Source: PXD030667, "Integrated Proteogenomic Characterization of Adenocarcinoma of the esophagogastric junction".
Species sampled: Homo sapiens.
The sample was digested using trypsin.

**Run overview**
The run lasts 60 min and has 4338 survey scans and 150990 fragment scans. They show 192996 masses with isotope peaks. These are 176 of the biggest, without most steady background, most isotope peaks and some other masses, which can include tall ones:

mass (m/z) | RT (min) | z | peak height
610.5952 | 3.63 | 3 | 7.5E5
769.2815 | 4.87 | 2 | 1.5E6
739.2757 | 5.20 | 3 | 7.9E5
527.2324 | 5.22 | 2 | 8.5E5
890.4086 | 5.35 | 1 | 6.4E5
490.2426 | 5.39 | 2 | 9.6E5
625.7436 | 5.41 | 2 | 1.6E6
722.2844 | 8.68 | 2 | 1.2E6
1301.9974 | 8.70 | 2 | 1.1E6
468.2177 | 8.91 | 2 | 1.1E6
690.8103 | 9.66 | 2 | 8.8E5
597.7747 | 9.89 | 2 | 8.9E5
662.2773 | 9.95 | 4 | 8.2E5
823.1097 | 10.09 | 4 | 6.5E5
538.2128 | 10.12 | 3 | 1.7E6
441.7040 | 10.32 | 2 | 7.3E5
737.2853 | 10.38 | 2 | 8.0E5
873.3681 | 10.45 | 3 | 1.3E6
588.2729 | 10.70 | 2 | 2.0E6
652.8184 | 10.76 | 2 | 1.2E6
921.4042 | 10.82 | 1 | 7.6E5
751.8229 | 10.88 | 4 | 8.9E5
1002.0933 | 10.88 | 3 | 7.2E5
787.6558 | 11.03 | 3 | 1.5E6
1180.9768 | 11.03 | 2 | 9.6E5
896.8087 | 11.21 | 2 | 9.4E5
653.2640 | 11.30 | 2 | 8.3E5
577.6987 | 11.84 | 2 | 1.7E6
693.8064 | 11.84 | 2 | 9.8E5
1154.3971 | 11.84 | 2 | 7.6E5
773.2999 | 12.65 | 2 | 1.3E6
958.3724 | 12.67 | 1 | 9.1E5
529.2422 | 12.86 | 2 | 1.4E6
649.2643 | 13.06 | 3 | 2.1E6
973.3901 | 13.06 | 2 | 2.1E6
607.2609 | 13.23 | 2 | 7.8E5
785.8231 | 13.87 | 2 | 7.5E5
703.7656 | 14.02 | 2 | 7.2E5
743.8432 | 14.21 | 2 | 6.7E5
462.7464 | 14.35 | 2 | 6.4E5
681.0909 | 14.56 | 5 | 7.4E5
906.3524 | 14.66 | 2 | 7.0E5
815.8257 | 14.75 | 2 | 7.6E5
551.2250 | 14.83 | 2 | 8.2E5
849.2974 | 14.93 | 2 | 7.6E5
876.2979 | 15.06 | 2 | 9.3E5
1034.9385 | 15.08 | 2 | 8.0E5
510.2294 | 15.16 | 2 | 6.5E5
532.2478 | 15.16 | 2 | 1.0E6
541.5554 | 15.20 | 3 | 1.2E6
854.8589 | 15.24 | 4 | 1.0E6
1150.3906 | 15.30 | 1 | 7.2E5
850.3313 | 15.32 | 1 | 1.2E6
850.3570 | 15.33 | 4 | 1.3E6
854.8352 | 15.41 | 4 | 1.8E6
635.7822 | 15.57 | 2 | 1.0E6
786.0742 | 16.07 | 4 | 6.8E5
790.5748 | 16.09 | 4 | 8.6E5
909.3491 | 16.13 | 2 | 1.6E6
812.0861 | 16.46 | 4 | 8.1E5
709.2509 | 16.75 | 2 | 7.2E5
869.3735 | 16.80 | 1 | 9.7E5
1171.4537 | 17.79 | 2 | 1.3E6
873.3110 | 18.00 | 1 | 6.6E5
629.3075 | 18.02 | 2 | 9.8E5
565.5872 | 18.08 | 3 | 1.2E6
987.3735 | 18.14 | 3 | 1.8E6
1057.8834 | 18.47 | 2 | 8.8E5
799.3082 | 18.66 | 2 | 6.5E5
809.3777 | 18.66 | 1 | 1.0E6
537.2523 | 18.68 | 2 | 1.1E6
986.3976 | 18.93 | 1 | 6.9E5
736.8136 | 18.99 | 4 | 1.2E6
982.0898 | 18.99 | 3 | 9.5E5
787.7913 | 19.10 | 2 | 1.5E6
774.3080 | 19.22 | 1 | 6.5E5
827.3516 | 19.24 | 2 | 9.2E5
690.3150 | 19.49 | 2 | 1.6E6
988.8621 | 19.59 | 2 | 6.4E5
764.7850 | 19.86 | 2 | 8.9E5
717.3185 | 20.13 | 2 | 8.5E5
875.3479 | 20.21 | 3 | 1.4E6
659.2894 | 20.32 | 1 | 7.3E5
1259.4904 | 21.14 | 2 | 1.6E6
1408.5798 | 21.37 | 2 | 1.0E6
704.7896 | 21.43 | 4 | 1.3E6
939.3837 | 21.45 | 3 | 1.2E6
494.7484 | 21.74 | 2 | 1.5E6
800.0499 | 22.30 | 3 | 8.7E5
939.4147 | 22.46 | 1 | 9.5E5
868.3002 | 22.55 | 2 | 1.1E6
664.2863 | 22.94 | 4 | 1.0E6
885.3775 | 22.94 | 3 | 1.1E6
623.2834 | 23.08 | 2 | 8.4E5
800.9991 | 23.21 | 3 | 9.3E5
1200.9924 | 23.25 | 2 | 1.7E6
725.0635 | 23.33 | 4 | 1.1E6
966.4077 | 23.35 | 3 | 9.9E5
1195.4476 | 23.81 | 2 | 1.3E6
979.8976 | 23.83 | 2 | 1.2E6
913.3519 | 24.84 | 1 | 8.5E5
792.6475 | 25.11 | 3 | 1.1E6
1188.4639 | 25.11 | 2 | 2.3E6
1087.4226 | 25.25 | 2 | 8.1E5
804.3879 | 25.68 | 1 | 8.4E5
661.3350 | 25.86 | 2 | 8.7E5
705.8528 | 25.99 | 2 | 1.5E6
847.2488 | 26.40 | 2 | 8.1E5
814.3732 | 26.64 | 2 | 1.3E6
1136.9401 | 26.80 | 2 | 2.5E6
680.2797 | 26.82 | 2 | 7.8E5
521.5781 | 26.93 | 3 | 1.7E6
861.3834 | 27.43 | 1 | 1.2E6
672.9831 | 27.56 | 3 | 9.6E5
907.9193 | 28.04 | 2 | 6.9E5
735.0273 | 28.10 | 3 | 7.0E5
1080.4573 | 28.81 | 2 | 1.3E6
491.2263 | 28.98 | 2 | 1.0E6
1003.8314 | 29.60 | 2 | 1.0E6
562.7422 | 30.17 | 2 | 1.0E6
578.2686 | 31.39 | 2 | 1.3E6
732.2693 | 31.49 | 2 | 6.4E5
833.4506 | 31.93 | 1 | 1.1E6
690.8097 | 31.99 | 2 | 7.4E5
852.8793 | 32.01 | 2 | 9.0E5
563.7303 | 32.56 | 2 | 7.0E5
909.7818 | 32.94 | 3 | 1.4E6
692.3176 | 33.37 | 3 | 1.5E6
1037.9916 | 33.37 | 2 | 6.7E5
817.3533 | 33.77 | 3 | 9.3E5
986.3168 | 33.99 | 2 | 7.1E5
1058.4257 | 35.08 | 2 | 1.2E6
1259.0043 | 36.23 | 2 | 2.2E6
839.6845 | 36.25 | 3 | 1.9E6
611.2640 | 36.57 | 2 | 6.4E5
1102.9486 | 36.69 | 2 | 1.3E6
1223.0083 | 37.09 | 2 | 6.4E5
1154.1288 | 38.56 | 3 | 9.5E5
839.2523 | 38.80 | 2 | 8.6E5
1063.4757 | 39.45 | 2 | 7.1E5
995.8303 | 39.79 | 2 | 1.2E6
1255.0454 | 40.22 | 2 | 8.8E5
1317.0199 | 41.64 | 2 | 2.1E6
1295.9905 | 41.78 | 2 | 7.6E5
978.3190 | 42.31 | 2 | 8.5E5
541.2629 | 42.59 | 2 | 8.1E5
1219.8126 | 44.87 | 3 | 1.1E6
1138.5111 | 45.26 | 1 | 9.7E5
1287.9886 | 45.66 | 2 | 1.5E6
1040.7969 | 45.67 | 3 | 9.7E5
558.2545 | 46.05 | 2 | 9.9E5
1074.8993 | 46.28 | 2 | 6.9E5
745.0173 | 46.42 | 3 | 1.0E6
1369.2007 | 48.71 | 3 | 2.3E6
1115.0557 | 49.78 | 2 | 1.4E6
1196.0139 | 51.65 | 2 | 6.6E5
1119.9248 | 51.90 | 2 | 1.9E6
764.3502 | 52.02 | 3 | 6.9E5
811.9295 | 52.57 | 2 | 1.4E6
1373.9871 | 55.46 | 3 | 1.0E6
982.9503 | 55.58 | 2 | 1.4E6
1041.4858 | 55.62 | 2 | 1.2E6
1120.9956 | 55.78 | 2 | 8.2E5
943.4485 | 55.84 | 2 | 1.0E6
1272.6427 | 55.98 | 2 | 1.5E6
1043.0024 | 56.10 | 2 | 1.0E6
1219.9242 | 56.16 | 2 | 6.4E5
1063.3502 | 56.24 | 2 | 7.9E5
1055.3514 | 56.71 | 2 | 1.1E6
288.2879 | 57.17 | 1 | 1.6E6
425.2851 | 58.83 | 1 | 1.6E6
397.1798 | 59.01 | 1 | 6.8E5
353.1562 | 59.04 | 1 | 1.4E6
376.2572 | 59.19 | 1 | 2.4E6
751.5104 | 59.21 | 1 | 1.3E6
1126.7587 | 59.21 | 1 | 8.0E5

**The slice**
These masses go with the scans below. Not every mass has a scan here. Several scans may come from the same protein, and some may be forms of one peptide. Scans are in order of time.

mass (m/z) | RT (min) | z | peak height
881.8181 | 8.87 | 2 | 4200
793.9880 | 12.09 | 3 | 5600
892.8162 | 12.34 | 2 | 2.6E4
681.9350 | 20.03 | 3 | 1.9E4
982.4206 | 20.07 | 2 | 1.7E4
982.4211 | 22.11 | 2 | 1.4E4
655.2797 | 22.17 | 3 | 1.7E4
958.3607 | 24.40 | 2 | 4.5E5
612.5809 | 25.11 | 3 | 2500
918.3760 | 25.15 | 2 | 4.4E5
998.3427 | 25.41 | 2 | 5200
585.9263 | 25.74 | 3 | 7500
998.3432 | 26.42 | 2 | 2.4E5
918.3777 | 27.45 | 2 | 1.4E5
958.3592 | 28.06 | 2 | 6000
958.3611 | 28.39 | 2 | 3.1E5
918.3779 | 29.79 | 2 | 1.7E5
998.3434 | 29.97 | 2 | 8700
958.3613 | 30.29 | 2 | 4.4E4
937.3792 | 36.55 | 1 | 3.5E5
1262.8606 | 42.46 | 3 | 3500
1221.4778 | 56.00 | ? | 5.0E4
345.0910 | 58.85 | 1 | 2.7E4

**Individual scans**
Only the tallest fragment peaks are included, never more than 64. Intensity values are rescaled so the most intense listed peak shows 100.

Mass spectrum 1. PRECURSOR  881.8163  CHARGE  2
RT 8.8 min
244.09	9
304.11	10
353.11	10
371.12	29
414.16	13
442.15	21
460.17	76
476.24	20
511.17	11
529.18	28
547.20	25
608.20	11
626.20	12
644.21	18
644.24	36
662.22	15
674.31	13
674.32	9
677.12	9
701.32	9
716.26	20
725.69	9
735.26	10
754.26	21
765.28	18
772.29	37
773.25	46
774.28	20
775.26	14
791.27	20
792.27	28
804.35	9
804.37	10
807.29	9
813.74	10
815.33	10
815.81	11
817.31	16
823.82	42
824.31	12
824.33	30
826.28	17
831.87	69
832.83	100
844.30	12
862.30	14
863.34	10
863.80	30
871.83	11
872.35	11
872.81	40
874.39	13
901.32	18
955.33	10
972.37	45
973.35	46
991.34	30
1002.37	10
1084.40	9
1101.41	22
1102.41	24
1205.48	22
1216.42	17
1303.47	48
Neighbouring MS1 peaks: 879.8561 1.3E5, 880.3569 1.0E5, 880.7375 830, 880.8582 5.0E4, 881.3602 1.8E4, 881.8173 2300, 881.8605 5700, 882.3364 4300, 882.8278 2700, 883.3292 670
Fragment assignments:
y5 476.24
y7 +ES(ph) 772.29
y8 +E 901.32
y9 +A 972.37
y10 +E 1101.41
y11 +D 1216.42
y12 +S 1303.47
y14²⁺ +GA 716.26
y16²⁺ +SD 817.31
b5 460.17
b6 +S 547.20
b7 +D 662.22
b8 +E 791.27
b9 +A 862.30
b10 +E 991.34
y7-H3PO4 674.31
y7-H2O 754.26
y9-H3PO4 874.39
y9-NH3 955.33
y10-NH3 1084.40
y12-H3PO4 1205.48
y15-NH3²⁺ 765.28
b4-H2O 371.12
b5-H2O 442.15
b6-H2O 529.18
b7-H2O 644.21
b8-H2O 773.25
b9-H2O 844.30
b10-H2O 973.35
a3 304.11
parent-H3PO4²⁺ 832.83
parent-H2O²⁺ 872.81
internal DGA 244.09
y10 13C 1102.41
Likeliest peptide: ESDGASDEAEES(ph)GSQGK
Conf.: 0.70
Runners-up: ESDGASDEAEESGS(ph)QGK (0.25)
Localization is not certain.

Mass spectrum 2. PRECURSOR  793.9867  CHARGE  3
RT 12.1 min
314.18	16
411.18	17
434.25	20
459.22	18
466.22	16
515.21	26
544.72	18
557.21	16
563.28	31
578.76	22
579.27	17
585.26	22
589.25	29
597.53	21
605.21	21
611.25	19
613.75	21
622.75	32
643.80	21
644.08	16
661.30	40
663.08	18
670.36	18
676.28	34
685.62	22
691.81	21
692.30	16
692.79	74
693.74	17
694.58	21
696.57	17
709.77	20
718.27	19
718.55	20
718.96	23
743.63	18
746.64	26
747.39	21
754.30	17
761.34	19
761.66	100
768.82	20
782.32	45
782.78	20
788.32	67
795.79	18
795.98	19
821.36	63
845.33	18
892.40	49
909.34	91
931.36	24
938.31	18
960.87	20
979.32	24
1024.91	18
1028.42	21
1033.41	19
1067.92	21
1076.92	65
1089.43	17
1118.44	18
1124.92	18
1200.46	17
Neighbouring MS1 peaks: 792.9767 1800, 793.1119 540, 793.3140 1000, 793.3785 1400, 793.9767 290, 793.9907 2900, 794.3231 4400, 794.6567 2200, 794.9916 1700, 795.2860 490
Fragment assignments:
y6 563.28
y8 +EE 821.36
y8²⁺ 411.18
y9 +A 892.40
y14²⁺ 676.28
y20²⁺ 1076.92
b6 747.39
b8²⁺ +S(ph)D 515.21
b11²⁺ +GAS 622.75
b16²⁺ 909.34
b19²⁺ +SGS 1024.91
y3-H2O 314.18
y5-NH3 459.22
y11-H2O 1118.44
y20-H2O²⁺ 1067.92
y21-H2O²⁺ 1124.92
b8-H3PO4²⁺ 466.22
b11-H2O²⁺ 613.75
parent-H3PO4³⁺ 761.34
parent-NH3³⁺ 788.32
Likeliest peptide: LNPHRES(ph)DGASDEAEESGSQGK
Conf.: 0.60
Runners-up: LNPHRESDGAS(ph)DEAEESGSQGK (0.30)
Localization is not certain.

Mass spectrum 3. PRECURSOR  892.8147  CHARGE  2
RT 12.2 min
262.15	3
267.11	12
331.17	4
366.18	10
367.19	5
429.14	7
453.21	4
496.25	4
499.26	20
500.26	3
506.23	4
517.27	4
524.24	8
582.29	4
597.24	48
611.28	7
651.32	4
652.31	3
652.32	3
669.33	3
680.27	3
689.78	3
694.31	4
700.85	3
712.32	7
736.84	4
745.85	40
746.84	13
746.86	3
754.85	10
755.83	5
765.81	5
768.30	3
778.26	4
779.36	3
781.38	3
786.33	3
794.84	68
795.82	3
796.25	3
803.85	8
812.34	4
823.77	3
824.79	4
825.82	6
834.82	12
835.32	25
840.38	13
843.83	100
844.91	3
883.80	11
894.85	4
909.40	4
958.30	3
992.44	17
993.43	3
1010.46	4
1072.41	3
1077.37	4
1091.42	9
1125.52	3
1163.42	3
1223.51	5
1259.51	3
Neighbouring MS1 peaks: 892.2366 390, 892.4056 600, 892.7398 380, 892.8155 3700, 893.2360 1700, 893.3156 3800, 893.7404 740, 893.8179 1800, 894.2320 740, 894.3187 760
Fragment assignments:
y2 +SR 262.15
y3 +S(ph) 429.14
y5 +PA 597.24
y6 +T(ph) 778.26
b2 +HE 267.11
b3 +V 366.18
b4 +S 453.21
b5 +A 524.24
b6 +S 611.28
b7 +T 712.32
b8 +Q 840.38
y3-H3PO4 331.17
y5-H3PO4 499.26
y6-H3PO4 680.27
y10-H3PO4 1163.42
b5-H2O 506.23
b7-H2O 694.31
b9-H3PO4 909.40
parent-H3PO4²⁺ 843.83
parent-H2O²⁺ 883.80
Likeliest peptide: HEVSASTQS(ph)T(ph)PAS(ph)SR
Conf.: 0.75
Runners-up: HEVSASTQS(ph)T(ph)PASS(ph)R (0.25)
Localization is not certain.

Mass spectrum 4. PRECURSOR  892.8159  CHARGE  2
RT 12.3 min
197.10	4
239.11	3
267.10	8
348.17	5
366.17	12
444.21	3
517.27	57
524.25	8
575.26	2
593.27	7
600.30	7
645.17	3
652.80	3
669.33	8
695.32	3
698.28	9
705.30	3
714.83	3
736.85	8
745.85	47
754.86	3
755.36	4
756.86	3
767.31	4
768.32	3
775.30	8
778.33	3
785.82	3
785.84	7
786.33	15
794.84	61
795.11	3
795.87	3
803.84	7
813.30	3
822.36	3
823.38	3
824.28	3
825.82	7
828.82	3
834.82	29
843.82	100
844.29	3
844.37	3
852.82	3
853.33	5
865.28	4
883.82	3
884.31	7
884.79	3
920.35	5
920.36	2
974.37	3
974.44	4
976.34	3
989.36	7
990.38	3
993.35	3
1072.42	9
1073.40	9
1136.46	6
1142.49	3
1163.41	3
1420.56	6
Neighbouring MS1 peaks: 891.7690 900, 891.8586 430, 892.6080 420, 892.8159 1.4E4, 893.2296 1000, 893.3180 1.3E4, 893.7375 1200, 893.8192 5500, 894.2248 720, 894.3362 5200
Fragment assignments:
y5 517.27
y6 +T(ph) 698.28
y7 +S(ph) 865.28
y8 +Q 993.35
y14²⁺ 824.28
b2 +HE 267.10
b3 +V 366.17
b5 +SA 524.25
b8 +S(ph)TQ 920.35
y6-H3PO4 600.30
y7-H3PO4 767.31
y10-H3PO4 1163.41
y13-H3PO4 1420.56
y14-H3PO4²⁺ 775.30
b3-H2O 348.17
b6-H3PO4 593.27
b8-H3PO4 822.36
b9-H3PO4 989.36
a2 239.11
parent-H3PO4²⁺ 843.82
parent-H2O²⁺ 883.82
parent-NH3²⁺ 884.31
Likeliest peptide: HEVSAS(ph)TQS(ph)T(ph)PASSR
Conf.: 0.80
Runners-up: HEVSAST(ph)QS(ph)T(ph)PASSR (0.05); something unlisted (0.15)
Localization is not certain.

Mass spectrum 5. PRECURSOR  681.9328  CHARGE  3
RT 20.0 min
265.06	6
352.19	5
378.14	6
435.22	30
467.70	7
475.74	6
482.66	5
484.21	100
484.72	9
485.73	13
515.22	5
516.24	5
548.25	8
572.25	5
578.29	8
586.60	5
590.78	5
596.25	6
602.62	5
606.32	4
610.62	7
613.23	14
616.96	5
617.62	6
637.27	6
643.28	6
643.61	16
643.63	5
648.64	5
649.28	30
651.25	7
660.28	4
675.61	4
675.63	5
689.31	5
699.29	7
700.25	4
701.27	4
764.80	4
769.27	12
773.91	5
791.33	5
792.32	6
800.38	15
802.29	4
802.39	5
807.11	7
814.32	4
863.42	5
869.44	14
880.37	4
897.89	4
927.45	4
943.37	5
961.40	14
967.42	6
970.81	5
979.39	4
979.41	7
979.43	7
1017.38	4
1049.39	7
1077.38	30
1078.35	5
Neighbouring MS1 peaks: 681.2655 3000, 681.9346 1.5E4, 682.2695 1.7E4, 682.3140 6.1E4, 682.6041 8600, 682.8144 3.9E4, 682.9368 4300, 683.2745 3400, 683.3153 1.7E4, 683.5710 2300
Fragment assignments:
y5 606.32
y6²⁺ +P 352.19
y8 +PS(ph) 967.42
y8²⁺ 484.21
b5 613.23
b6 +S 700.25
b8²⁺ +S(ph)P 482.66
b9 +I 1077.38
y8-H3PO4 869.44
y8-H3PO4²⁺ 435.22
b7-H3PO4 769.27
b9-H3PO4 979.41
b14-H3PO4²⁺ 764.80
a9 1049.39
parent-H3PO4³⁺ 649.28
internal S(ph)P 265.06
Likeliest peptide: TS(ph)SKESS(ph)PIPS(ph)PTSDRK
Conf.: 0.30
Runners-up: T(ph)SSKESS(ph)PIPS(ph)PTSDRK (0.25); TSS(ph)KESS(ph)PIPS(ph)PTSDRK (0.25); TSSKES(ph)S(ph)PIPS(ph)PTSDRK (0.10); something unlisted (0.10)
Localization is not certain.

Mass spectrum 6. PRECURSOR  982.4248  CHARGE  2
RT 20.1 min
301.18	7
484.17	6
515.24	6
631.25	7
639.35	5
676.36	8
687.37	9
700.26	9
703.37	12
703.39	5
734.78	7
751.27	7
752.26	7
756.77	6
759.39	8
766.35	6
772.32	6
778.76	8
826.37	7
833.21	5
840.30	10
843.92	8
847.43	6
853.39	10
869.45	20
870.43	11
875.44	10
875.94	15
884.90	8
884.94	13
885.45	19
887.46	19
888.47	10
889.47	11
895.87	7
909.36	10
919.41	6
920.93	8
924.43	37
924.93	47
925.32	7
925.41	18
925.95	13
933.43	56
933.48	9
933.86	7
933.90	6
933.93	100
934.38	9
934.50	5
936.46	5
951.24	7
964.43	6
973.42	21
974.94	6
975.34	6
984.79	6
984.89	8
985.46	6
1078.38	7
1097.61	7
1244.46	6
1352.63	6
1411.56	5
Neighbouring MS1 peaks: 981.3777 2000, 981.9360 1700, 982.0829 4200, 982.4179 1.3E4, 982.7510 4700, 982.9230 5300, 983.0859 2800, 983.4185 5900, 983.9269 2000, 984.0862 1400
Fragment assignments:
y6 703.37
y8 +PS 887.46
y10 +PI 1097.61
b6 700.26
b11²⁺ 631.25
b16²⁺ 909.36
y8-H2O 869.45
y8-NH3 870.43
y13-NH3²⁺ 772.32
b5-H2O 515.24
b11-NH3 1244.46
parent-H3PO4²⁺ 933.43
parent-H2O²⁺ 973.42
Likeliest peptide: TSSKES(ph)S(ph)PIPSPTSDRK
Conf.: 0.25
Runners-up: T(ph)SSKESS(ph)PIPSPTSDRK (0.25); TSS(ph)KESS(ph)PIPSPTSDRK (0.15); TS(ph)SKESS(ph)PIPSPTSDRK (0.10); something unlisted (0.25)
Localization is not certain.

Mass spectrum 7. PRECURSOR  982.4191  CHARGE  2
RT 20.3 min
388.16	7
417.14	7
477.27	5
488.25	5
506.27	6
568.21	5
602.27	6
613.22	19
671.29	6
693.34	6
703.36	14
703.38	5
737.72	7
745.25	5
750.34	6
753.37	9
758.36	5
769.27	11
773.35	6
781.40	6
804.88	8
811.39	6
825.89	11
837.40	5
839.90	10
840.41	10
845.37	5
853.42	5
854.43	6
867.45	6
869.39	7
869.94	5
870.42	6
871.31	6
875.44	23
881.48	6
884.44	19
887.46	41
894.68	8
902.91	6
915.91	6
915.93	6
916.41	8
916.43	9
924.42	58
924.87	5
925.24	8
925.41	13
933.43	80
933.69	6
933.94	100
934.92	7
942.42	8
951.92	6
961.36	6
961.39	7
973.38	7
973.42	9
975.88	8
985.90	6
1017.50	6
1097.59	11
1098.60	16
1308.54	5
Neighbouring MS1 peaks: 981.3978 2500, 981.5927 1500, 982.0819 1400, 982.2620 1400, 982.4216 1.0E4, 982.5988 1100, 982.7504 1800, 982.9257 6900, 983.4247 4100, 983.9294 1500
Fragment assignments:
y6 703.36
y8 +PS 887.46
y10 +PI 1097.59
y14²⁺ 804.88
b5 613.22
y4-NH3 488.25
y8-NH3 870.42
b6-H3PO4 602.27
b7-H3PO4 769.27
parent-H3PO4²⁺ 933.43
parent-H2O²⁺ 973.42
parent-H3PO4²⁺ 13C 933.94
Likeliest peptide: TSS(ph)KESS(ph)PIPSPTSDRK
Conf.: 0.35
Runners-up: T(ph)SSKESS(ph)PIPSPTSDRK (0.25); TS(ph)SKESS(ph)PIPSPTSDRK (0.20); something unlisted (0.20)
Localization is not certain.

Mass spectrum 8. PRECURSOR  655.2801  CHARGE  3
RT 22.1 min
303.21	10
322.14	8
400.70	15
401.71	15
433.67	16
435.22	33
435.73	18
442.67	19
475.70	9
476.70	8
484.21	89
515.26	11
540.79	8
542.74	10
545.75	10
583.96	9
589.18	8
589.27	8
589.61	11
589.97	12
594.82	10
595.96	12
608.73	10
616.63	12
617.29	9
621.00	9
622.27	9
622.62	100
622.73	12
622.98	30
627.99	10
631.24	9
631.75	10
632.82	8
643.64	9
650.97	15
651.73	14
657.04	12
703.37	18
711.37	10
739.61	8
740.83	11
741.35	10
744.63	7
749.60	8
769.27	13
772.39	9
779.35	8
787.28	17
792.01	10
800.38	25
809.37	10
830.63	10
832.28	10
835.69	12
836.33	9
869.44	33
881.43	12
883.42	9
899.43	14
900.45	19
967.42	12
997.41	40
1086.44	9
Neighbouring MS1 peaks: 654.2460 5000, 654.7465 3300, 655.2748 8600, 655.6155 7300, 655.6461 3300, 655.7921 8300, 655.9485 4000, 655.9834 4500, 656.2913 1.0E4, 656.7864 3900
Fragment assignments:
y2 +RK 303.21
y6 703.37
y8 +PS(ph) 967.42
y8²⁺ 484.21
y13²⁺ 740.83
b7 787.28
b8²⁺ +P 442.67
b9 +I 997.41
b11²⁺ +PS(ph) 631.24
y7-H3PO4 772.39
y8-H3PO4 869.44
y8-H3PO4²⁺ 435.22
y8-NH3²⁺ 475.70
b7-H2O 769.27
b8-H2O²⁺ 433.67
b9-H3PO4 899.43
b11-NH3²⁺ 622.73
parent-H3PO4³⁺ 622.62
b11²⁺ 13C 631.75
Likeliest peptide: T(ph)SSKESSPIPS(ph)PTSDRK
Conf.: 0.30
Runners-up: TS(ph)SKESSPIPS(ph)PTSDRK (0.25); TSS(ph)KESSPIPS(ph)PTSDRK (0.20); TSSKESS(ph)PIPS(ph)PTSDRK (0.05); something unlisted (0.20)
Localization is not certain.

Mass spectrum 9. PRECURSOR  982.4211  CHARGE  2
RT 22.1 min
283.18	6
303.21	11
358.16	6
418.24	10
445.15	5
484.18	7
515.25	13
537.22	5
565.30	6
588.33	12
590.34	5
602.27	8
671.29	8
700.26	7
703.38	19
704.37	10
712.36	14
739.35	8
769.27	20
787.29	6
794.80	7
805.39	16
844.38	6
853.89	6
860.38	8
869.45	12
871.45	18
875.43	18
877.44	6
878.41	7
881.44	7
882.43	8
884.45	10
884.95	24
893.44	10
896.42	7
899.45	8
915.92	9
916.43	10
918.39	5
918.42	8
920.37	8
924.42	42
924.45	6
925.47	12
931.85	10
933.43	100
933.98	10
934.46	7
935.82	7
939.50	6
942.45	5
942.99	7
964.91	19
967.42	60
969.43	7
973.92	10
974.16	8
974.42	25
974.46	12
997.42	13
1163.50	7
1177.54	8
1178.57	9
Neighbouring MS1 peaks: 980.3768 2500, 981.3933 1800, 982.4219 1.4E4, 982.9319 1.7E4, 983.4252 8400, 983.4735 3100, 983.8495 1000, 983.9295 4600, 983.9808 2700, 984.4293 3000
Fragment assignments:
y2 +RK 303.21
y3 +D 418.24
y6 +PTS 703.38
y8 +PS(ph) 967.42
y10 +PI 1177.54
b4 484.18
b6 +ES 700.26
b7 +S 787.29
b9 +PI 997.42
y8-H3PO4 869.45
b5-H3PO4 515.25
b6-H3PO4 602.27
b7-H2O 769.27
b9-H3PO4 899.45
b11-H3PO4 1163.50
b16-H3PO4²⁺ 860.38
a9 969.43
parent-H3PO4²⁺ 933.43
parent-NH3²⁺ 973.92
Likeliest peptide: TSS(ph)KESSPIPS(ph)PTSDRK
Conf.: 0.30
Runners-up: TS(ph)SKESSPIPS(ph)PTSDRK (0.25); TSSKES(ph)SPIPS(ph)PTSDRK (0.20); TSSKESS(ph)PIPS(ph)PTSDRK (0.10)
Localization is not certain.

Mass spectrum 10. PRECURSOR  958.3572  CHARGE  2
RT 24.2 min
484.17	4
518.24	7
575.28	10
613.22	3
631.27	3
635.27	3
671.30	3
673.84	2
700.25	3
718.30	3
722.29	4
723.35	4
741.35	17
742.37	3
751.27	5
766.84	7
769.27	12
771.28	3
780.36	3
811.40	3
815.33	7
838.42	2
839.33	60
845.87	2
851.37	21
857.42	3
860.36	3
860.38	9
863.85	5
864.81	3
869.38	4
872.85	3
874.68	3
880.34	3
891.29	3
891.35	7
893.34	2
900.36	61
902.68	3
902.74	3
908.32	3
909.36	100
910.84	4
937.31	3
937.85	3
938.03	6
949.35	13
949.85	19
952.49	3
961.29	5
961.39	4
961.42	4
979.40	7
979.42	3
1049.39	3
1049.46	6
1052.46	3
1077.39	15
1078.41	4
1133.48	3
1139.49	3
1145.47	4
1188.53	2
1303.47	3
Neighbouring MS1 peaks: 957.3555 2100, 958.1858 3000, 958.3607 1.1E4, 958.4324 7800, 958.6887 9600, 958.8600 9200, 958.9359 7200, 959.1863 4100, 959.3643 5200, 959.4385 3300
Fragment assignments:
y5 575.28
y7 +PS(ph) 839.33
y9 +PI 1049.46
y11 +SS(ph) 1303.47
b4 484.17
b5 +E 613.22
b6 +S 700.25
b9 +S(ph)PI 1077.39
y7-H3PO4 741.35
y14-H3PO4²⁺ 815.33
b7-H3PO4 769.27
b9-H3PO4 979.42
a9 1049.39
parent-H3PO4²⁺ 909.36
parent-H2O²⁺ 949.35
parent-NH3²⁺ 949.85
Likeliest peptide: TSS(ph)KESS(ph)PIPS(ph)PTSDR
Conf.: 0.45
Runners-up: TS(ph)SKESS(ph)PIPS(ph)PTSDR (0.05); TSS(ph)KES(ph)SPIPS(ph)PTSDR (0.05); something unlisted (0.45)
Localization is not certain.

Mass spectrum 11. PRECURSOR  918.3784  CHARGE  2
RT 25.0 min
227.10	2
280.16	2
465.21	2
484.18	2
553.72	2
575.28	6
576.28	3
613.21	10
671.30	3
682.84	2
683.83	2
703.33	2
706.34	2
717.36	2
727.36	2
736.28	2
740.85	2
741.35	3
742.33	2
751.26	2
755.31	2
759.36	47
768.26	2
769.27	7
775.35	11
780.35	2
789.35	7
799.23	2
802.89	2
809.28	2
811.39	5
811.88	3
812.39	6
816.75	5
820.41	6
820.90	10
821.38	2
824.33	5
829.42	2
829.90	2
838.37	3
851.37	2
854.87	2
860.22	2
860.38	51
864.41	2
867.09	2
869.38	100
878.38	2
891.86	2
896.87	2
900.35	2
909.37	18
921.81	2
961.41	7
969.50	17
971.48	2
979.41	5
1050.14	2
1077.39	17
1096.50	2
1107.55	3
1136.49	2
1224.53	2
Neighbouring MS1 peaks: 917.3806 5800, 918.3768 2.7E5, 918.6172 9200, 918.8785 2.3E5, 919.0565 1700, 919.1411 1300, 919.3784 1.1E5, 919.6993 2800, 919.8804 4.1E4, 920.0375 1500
Fragment assignments:
y5 575.28
y7 +PS 759.36
y9 +PI 969.50
y10 +S(ph) 1136.49
y13²⁺ +KES 740.85
y14²⁺ +S(ph) 824.33
b4 484.18
b5 +E 613.21
b9 1077.39
y7-H2O 741.35
y7-NH3 742.33
y14-H3PO4²⁺ 775.35
b7-H3PO4 769.27
b9-H3PO4 979.41
parent-H3PO4²⁺ 869.38
parent-H2O²⁺ 909.37
Likeliest peptide: TSS(ph)KESS(ph)PIPSPTSDR
Conf.: 0.85
Runners-up: TSS(ph)KES(ph)SPIPSPTSDR (0.10)
Localization is not certain.

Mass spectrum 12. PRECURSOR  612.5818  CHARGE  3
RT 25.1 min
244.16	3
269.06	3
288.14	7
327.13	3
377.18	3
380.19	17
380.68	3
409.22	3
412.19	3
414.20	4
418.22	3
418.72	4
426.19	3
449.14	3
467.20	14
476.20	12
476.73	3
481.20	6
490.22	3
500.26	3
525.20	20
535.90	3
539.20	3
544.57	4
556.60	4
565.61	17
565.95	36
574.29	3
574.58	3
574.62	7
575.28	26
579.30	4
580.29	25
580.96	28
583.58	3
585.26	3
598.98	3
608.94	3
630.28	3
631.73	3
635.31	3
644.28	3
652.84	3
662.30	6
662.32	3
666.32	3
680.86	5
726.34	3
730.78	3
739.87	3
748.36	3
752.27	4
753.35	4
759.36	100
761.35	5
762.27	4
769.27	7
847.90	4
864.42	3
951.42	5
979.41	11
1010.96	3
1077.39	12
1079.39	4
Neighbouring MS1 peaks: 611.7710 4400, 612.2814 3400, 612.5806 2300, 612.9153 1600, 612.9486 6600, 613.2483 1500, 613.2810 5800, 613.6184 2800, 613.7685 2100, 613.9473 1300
Fragment assignments:
y3 +SDR 377.18
y5 +PT 575.28
y5²⁺ 288.14
y6 +S 662.32
y7 +P 759.36
y7²⁺ 380.19
b2 +TS(ph) 269.06
b9 1077.39
b9²⁺ 539.20
b7-H3PO4 769.27
b9-H3PO4 979.41
Likeliest peptide: TS(ph)SKESS(ph)PIPSPTSDR
Conf.: 0.25
Runners-up: TSSKES(ph)S(ph)PIPSPTSDR (0.20); TSS(ph)KESS(ph)PIPSPTSDR (0.15); T(ph)SSKESS(ph)PIPSPTSDR (0.15); something unlisted (0.25)
Localization is not certain.

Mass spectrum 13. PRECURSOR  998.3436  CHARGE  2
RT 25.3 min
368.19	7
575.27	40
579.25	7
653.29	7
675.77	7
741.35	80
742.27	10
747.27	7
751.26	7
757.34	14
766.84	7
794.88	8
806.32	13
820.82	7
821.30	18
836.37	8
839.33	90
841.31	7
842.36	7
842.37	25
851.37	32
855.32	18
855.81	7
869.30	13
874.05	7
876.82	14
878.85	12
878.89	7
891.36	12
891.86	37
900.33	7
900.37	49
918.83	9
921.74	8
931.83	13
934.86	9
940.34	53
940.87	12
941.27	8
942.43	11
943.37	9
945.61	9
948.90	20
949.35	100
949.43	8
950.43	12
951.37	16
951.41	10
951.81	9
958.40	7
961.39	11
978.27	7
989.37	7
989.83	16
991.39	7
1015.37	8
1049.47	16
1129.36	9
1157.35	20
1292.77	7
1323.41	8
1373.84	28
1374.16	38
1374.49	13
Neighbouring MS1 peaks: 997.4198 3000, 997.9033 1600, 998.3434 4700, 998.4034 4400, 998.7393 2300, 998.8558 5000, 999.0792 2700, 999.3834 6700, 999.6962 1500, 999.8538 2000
Fragment assignments:
y5 575.27
y6 +S(ph) 742.27
y7 +P 839.33
y9 +PI 1049.47
b9 1157.35
y7-H3PO4 741.35
y14-H3PO4²⁺ 855.32
b11-H3PO4 1323.41
a9 1129.36
parent-H3PO4²⁺ 949.35
parent-NH3²⁺ 989.83
Likeliest peptide: TSS(ph)KES(ph)S(ph)PIPS(ph)PTSDR
Conf.: 0.40
Runners-up: T(ph)SSKES(ph)S(ph)PIPS(ph)PTSDR (0.10); TS(ph)SKES(ph)S(ph)PIPS(ph)PTSDR (0.05); something unlisted (0.45)
Localization is not certain.

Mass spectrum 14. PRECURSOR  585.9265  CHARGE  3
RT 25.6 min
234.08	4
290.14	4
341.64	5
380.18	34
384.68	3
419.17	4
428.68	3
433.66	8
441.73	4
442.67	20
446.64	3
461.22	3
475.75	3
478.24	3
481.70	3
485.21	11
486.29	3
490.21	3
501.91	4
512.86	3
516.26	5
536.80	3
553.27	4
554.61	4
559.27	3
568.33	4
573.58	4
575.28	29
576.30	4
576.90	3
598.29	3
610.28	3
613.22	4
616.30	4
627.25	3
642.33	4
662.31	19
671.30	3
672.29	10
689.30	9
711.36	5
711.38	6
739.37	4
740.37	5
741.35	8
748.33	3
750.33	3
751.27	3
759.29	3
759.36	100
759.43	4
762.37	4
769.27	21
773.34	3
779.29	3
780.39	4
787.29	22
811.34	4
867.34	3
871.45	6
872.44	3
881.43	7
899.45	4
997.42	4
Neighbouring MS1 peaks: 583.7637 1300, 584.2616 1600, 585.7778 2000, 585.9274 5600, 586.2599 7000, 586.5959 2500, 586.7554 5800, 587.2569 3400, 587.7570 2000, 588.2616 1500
Fragment assignments:
y2 +DR 290.14
y5 +PTS 575.28
y6 +S 662.31
y7 +P 759.36
y7²⁺ 380.18
y8 +I 872.44
b5 613.22
b7 +SS 787.29
b8²⁺ +P 442.67
b9 +I 997.42
y7-H2O 741.35
b4-NH3²⁺ 234.08
b7-H3PO4 689.30
b7-H2O 769.27
b9-H3PO4 899.45
b9-H2O²⁺ 490.21
a7 759.29
parent-H3PO4³⁺ 553.27
Likeliest peptide: TS(ph)SKESSPIPSPTSDR
Conf.: 0.35
Runners-up: TSS(ph)KESSPIPSPTSDR (0.35); T(ph)SSKESSPIPSPTSDR (0.10); something unlisted (0.20)
Localization is not certain.

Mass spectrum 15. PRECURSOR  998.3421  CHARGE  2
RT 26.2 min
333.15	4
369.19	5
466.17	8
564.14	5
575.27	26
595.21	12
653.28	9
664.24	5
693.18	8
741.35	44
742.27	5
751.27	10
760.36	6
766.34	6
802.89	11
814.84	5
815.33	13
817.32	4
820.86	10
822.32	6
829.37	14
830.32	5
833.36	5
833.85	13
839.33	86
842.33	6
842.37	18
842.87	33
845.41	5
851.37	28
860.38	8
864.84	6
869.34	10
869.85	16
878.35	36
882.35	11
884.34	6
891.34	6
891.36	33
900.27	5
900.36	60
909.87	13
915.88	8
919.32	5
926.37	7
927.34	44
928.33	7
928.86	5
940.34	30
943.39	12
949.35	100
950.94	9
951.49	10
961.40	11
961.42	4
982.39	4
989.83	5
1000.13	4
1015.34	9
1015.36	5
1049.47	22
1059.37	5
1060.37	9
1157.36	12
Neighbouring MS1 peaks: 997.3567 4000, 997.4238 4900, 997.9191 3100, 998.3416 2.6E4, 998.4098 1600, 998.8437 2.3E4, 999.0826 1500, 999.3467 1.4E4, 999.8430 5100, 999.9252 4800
Fragment assignments:
y5 575.27
y6 +S(ph) 742.27
y7 +P 839.33
y9 +PI 1049.47
b4 564.14
b5 +E 693.18
b9 1157.36
y7-H3PO4 741.35
y7-NH3 822.32
y9-H3PO4 951.49
y14-H3PO4²⁺ 815.33
b4-H3PO4 466.17
b5-H3PO4 595.21
b9-H3PO4 1059.37
parent-H3PO4²⁺ 949.35
parent-NH3²⁺ 989.83
Likeliest peptide: TS(ph)S(ph)KESS(ph)PIPS(ph)PTSDR
Conf.: 0.30
Runners-up: T(ph)SS(ph)KESS(ph)PIPS(ph)PTSDR (0.15); TS(ph)S(ph)KES(ph)SPIPS(ph)PTSDR (0.15); T(ph)S(ph)SKESS(ph)PIPS(ph)PTSDR (0.10); something unlisted (0.30)
Localization is not certain.

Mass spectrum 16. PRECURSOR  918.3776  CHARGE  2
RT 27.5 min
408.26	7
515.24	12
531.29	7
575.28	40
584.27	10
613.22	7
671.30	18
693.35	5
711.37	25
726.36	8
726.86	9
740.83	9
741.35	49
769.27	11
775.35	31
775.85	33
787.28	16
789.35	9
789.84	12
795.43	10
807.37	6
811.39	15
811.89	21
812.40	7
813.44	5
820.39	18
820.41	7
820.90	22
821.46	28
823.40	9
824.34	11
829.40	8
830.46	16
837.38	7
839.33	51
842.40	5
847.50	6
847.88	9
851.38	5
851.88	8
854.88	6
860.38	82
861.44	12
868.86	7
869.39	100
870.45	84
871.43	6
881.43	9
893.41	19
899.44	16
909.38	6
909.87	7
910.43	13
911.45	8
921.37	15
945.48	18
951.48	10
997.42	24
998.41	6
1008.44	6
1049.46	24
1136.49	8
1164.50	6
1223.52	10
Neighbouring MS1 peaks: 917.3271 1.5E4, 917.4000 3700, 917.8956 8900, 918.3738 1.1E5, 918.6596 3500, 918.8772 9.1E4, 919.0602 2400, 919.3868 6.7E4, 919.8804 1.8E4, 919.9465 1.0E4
The same precursor as scan 11, but 2 min later. A modification may sit on another residue here, which would move the fragments between the two sites. Recurring here: that scan's b5, y5, y10, y13²⁺ and y14²⁺.
Fragment assignments:
y5 575.28
y7 +PS(ph) 839.33
y9 +PI 1049.46
y10 +S 1136.49
y11 +S 1223.52
y13²⁺ +KE 740.83
y14²⁺ +S(ph) 824.34
b5 613.22
b7 +SS 787.28
b9 +PI 997.42
y7-H3PO4 741.35
y9-H3PO4 951.48
y14-H3PO4²⁺ 775.35
b5-H3PO4 515.24
b7-H2O 769.27
b9-H3PO4 899.44
parent-H3PO4²⁺ 869.39
parent-H2O²⁺ 909.38
parent-NH3²⁺ 909.87
y14-H3PO4²⁺ 13C 775.85
Likeliest peptide: TSS(ph)KESSPIPS(ph)PTSDR
Conf.: 0.85
Runners-up: something unlisted (0.15)

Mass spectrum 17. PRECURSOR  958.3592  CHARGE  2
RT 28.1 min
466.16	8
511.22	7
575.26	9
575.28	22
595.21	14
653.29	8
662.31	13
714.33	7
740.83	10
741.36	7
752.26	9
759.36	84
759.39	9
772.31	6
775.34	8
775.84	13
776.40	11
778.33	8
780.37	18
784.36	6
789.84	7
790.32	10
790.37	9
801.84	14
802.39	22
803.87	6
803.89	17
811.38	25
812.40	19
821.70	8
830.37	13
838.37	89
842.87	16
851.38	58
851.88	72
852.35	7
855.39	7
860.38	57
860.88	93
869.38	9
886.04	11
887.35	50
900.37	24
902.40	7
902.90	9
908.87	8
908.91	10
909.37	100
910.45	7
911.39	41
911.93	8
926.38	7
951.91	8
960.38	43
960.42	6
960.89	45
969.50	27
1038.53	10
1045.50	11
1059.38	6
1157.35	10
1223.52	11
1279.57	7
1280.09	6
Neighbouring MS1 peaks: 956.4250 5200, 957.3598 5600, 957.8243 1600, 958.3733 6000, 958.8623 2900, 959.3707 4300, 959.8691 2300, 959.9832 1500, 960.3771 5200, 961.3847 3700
Fragment assignments:
y5 575.28
y6 +S 662.31
y7 +P 759.36
y9 +PI 969.50
y11 +SS(ph) 1223.52
y13²⁺ +KE 740.83
b9 1157.35
y7-H2O 741.36
y10-H3PO4 1038.53
y14-H3PO4²⁺ 775.34
b4-H3PO4 466.16
b5-H3PO4 595.21
b9-H3PO4 1059.38
parent-H3PO4²⁺ 909.37
y14-H3PO4²⁺ 13C 775.84
Likeliest peptide: T(ph)SS(ph)KESS(ph)PIPSPTSDR
Conf.: 0.40
Runners-up: TS(ph)S(ph)KESS(ph)PIPSPTSDR (0.25); TS(ph)S(ph)KES(ph)SPIPSPTSDR (0.10); T(ph)SS(ph)KES(ph)SPIPSPTSDR (0.10); something unlisted (0.15)
Localization is not certain.

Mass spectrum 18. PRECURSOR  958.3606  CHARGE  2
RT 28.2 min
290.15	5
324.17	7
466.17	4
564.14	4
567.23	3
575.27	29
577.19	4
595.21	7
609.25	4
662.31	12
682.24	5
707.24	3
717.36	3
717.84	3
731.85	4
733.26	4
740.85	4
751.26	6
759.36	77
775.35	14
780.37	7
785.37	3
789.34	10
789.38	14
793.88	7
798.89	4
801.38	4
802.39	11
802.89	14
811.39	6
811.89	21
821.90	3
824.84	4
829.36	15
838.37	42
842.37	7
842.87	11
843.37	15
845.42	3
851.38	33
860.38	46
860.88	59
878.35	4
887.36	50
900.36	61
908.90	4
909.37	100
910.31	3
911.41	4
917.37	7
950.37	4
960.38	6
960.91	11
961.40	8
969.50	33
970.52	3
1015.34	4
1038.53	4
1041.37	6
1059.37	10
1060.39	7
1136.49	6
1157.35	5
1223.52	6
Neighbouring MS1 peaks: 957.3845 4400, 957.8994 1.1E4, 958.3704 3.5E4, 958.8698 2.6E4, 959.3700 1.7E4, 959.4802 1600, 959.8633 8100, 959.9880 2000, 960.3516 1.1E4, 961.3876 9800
Fragment assignments:
y2 +DR 290.15
y5 +PTS 575.27
y6 +S 662.31
y7 +P 759.36
y9 +PI 969.50
y10 +S(ph) 1136.49
y11 +S 1223.52
b4 564.14
b9 1157.35
y10-H3PO4 1038.53
y14-H3PO4²⁺ 775.35
b4-H3PO4 466.17
b5-H3PO4 595.21
b6-H3PO4 682.24
b9-H3PO4 1059.37
parent-H3PO4²⁺ 909.37
Likeliest peptide: TS(ph)S(ph)KESS(ph)PIPSPTSDR
Conf.: 0.35
Runners-up: T(ph)SS(ph)KESS(ph)PIPSPTSDR (0.30); T(ph)S(ph)SKESS(ph)PIPSPTSDR (0.10); something unlisted (0.25)
Localization is not certain.

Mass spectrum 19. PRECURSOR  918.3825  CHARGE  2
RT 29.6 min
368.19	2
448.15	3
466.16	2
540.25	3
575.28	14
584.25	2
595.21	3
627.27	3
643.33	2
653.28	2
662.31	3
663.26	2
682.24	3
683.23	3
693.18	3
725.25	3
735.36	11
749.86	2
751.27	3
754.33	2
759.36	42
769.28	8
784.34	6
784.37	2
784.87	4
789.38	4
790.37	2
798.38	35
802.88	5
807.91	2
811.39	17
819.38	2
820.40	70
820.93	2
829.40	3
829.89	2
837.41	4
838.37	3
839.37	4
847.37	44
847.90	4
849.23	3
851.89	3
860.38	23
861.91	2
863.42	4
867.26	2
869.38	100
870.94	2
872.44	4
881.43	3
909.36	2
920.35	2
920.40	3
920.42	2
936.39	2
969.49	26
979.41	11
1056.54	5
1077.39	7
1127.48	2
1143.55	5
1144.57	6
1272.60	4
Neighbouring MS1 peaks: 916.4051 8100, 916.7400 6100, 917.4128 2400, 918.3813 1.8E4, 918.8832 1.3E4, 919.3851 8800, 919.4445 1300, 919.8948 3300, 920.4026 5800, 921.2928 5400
The same precursor as scan 11, but 5 min later. A modification may sit on another residue here, which would move the fragments between the two sites. The peaks in common include scan 11's b9, y5, y7 and y9.
Fragment assignments:
y5 575.28
y6 +S 662.31
y7 +P 759.36
y8 +I 872.44
y9 +P 969.49
y10 +S 1056.54
y11 +S 1143.55
y12 +E 1272.60
y14²⁺ +S(ph)K 784.34
b5 693.18
b7 +SS 867.26
b9 +PI 1077.39
y14-H3PO4²⁺ 735.36
b4-H3PO4 466.16
b5-H3PO4 595.21
b6-H3PO4 682.24
b7-H3PO4 769.28
b7-H2O 849.23
b9-H3PO4 979.41
parent-H3PO4²⁺ 869.38
parent-H2O²⁺ 909.36
Likeliest peptide: TS(ph)S(ph)KESSPIPSPTSDR
Conf.: 0.80
Runners-up: T(ph)SS(ph)KESSPIPSPTSDR (0.15)
Localization is not certain.

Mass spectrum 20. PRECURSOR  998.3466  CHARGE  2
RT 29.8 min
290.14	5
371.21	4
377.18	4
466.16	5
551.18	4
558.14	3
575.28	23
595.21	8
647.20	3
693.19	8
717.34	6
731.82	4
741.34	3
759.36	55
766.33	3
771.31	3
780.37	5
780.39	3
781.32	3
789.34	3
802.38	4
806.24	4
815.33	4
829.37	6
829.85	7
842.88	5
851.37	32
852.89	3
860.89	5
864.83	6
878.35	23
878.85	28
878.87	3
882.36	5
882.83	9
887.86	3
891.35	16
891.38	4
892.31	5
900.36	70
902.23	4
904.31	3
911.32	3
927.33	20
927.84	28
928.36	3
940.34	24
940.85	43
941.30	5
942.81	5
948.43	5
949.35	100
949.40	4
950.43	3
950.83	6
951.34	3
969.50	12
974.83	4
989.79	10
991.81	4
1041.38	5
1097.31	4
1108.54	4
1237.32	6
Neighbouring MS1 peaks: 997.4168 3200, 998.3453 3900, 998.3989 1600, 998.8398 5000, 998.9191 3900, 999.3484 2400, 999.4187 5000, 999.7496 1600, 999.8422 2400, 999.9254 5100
Against scan 11, this peptide measures about 159.94 Da heavier. Shared peaks include scan 11's y5, y7 and y9. Shifted by that mass: that scan's b9 to 1237.32.
Fragment assignments:
y2 +DR 290.14
y3 +S 377.18
y5 +PT 575.28
y7 +PS 759.36
y9 +PI 969.50
b5 693.19
b9 1237.32
y7-H2O 741.34
y14-H3PO4²⁺ 815.33
b4-H3PO4 466.16
b5-H3PO4 595.21
parent-H3PO4²⁺ 949.35
Likeliest peptide: TS(ph)S(ph)KES(ph)S(ph)PIPSPTSDR
Conf.: 0.65
Runners-up: T(ph)SS(ph)KES(ph)S(ph)PIPSPTSDR (0.15); T(ph)S(ph)SKES(ph)S(ph)PIPSPTSDR (0.05); something unlisted (0.15)
Localization is not certain.

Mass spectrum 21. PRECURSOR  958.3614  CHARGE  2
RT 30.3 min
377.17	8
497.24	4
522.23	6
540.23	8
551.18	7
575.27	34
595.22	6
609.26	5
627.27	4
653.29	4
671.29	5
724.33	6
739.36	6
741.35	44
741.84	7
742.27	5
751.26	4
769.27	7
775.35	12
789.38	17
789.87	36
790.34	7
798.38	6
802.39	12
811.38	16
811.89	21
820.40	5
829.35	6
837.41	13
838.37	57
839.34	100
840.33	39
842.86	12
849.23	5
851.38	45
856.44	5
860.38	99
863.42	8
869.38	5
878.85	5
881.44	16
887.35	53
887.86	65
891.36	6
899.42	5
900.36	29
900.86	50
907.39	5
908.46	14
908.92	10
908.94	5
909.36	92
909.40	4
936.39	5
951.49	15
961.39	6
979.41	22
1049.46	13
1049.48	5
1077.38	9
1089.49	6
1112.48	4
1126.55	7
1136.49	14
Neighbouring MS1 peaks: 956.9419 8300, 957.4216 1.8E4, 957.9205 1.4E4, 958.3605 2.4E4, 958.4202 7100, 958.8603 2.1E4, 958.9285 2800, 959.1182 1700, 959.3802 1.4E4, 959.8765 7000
Fragment assignments:
y3 +SDR 377.17
y5 +PT 575.27
y6 +S(ph) 742.27
y9 +PIP 1049.46
y10 +S 1136.49
b9 1077.38
y7-H3PO4 741.35
y9-H3PO4 951.49
y14-H3PO4²⁺ 775.35
b7-H3PO4 769.27
b7-H2O 849.23
b9-H3PO4 979.41
parent-H3PO4²⁺ 909.36
Likeliest peptide: TS(ph)S(ph)KESSPIPS(ph)PTSDR
Conf.: 0.20
Runners-up: T(ph)SS(ph)KESSPIPS(ph)PTSDR (0.20); TS(ph)SKES(ph)SPIPS(ph)PTSDR (0.15); TSS(ph)KES(ph)SPIPS(ph)PTSDR (0.10); something unlisted (0.35)
Localization is not certain.

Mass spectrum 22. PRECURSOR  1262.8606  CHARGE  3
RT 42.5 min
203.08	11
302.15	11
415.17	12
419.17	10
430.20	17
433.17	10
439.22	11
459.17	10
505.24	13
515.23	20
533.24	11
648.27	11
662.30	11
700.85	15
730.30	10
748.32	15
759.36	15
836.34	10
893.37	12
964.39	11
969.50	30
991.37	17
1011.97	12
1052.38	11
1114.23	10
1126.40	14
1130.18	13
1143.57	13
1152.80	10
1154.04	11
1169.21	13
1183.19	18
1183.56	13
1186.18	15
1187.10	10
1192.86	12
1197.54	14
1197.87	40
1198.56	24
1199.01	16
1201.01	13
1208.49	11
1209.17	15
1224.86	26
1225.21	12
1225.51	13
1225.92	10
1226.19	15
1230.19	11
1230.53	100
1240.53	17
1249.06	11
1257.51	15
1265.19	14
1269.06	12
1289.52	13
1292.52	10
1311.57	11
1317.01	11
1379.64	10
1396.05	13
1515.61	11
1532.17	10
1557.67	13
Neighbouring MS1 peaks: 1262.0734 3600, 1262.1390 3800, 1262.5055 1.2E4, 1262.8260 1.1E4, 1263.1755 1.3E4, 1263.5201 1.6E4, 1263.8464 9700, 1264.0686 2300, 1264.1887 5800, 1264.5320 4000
Fragment assignments:
y7 759.36
y9 +PI 969.50
y11 +SS 1143.57
y13²⁺ +KE 700.85
b2 +MA 203.08
b4 +ET 433.17
b7 +VDT 748.32
b9 +SE 964.39
b22²⁺ 1257.51
y22-H2O²⁺ 1230.53
b4-H2O 415.17
b7-H2O 730.30
b22-H3PO4²⁺ 1208.49
internal ATEQ 430.20
Likeliest peptide: MAETVDTSEMVNGATEQRTS(ph)S(ph)KESSPIPSPTSDR via the M+1 peak
Conf.: 0.20
Runners-up: MAETVDTSEMVNGATEQRT(ph)SS(ph)KESSPIPSPTSDR via the M+1 peak (0.10); MAETVDTSEMVNGAT(ph)EQRTSS(ph)KESSPIPSPTSDR via the M+1 peak (0.10); MAETVDTSEMVNGATEQRTSSKES(ph)S(ph)PIPSPTSDR via the M+1 peak (0.05); something unlisted (0.55)
Localization is not certain.

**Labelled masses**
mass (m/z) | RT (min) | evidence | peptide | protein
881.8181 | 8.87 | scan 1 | ESDGASDEAEES(ph)GSQGK (site uncertain) | PPM1B
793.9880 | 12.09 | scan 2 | LNPHRES(ph)DGASDEAEESGSQGK (site uncertain) | PPM1B
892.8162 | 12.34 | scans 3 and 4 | HEVSAS(ph)TQS(ph)T(ph)PASSR (site uncertain) | SPTBN1
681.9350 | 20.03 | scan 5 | TS(ph)SKESS(ph)PIPS(ph)PTSDRK (site uncertain) | SPTBN1
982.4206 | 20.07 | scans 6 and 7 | TSS(ph)KESS(ph)PIPSPTSDRK (only a guess) | SPTBN1, if the peptide is right
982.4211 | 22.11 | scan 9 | TSS(ph)KESSPIPS(ph)PTSDRK (site uncertain) | SPTBN1
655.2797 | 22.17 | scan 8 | T(ph)SSKESSPIPS(ph)PTSDRK (site uncertain) | SPTBN1
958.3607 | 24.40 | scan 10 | TSS(ph)KESS(ph)PIPS(ph)PTSDR (only a guess) | SPTBN1, if the peptide is right
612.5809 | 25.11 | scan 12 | TS(ph)SKESS(ph)PIPSPTSDR (only a guess) | SPTBN1, if the peptide is right
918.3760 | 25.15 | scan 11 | TSS(ph)KESS(ph)PIPSPTSDR (site uncertain) | SPTBN1
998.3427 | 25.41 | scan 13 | TSS(ph)KES(ph)S(ph)PIPS(ph)PTSDR (only a guess) | SPTBN1, if the peptide is right
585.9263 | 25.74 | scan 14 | TS(ph)SKESSPIPSPTSDR (site uncertain) | SPTBN1
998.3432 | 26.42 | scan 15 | TS(ph)S(ph)KESS(ph)PIPS(ph)PTSDR (only a guess) | SPTBN1, if the peptide is right
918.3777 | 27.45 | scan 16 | TSS(ph)KESSPIPS(ph)PTSDR | SPTBN1
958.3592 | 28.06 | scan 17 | T(ph)SS(ph)KESS(ph)PIPSPTSDR (site uncertain) | SPTBN1
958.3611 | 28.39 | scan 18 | TS(ph)S(ph)KESS(ph)PIPSPTSDR (only a guess) | SPTBN1, if the peptide is right
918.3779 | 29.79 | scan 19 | TS(ph)S(ph)KESSPIPSPTSDR (site uncertain) | SPTBN1
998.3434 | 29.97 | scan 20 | TS(ph)S(ph)KES(ph)S(ph)PIPSPTSDR (site uncertain) | SPTBN1
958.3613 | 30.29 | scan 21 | TS(ph)S(ph)KESSPIPS(ph)PTSDR (only a guess) | SPTBN1, if the peptide is right
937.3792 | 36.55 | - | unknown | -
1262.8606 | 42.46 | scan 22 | MAETVDTSEMVNGATEQRTS(ph)S(ph)KESSPIPSPTSDR via the M+1 peak (only a guess) | SPTBN1, if the peptide is right
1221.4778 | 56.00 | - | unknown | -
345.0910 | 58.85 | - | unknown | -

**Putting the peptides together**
- Scans 1 and 2: 2 peptides of Protein phosphatase 1B (PPM1B, O75688). These scans cover residues 370-391 of its 479 residues.
- Scans 3, 4, 5, 8, 9, 11, 14, 16, 17, 19 and 20: 3 peptides of Spectrin beta chain, non-erythrocytic 1 (SPTBN1, Q01082). These scans cover residues 2159-2175 and 2311-2325 of its 2364 residues. Scans 6, 7, 10, 12, 13, 15, 18, 21 and 22 may belong here too.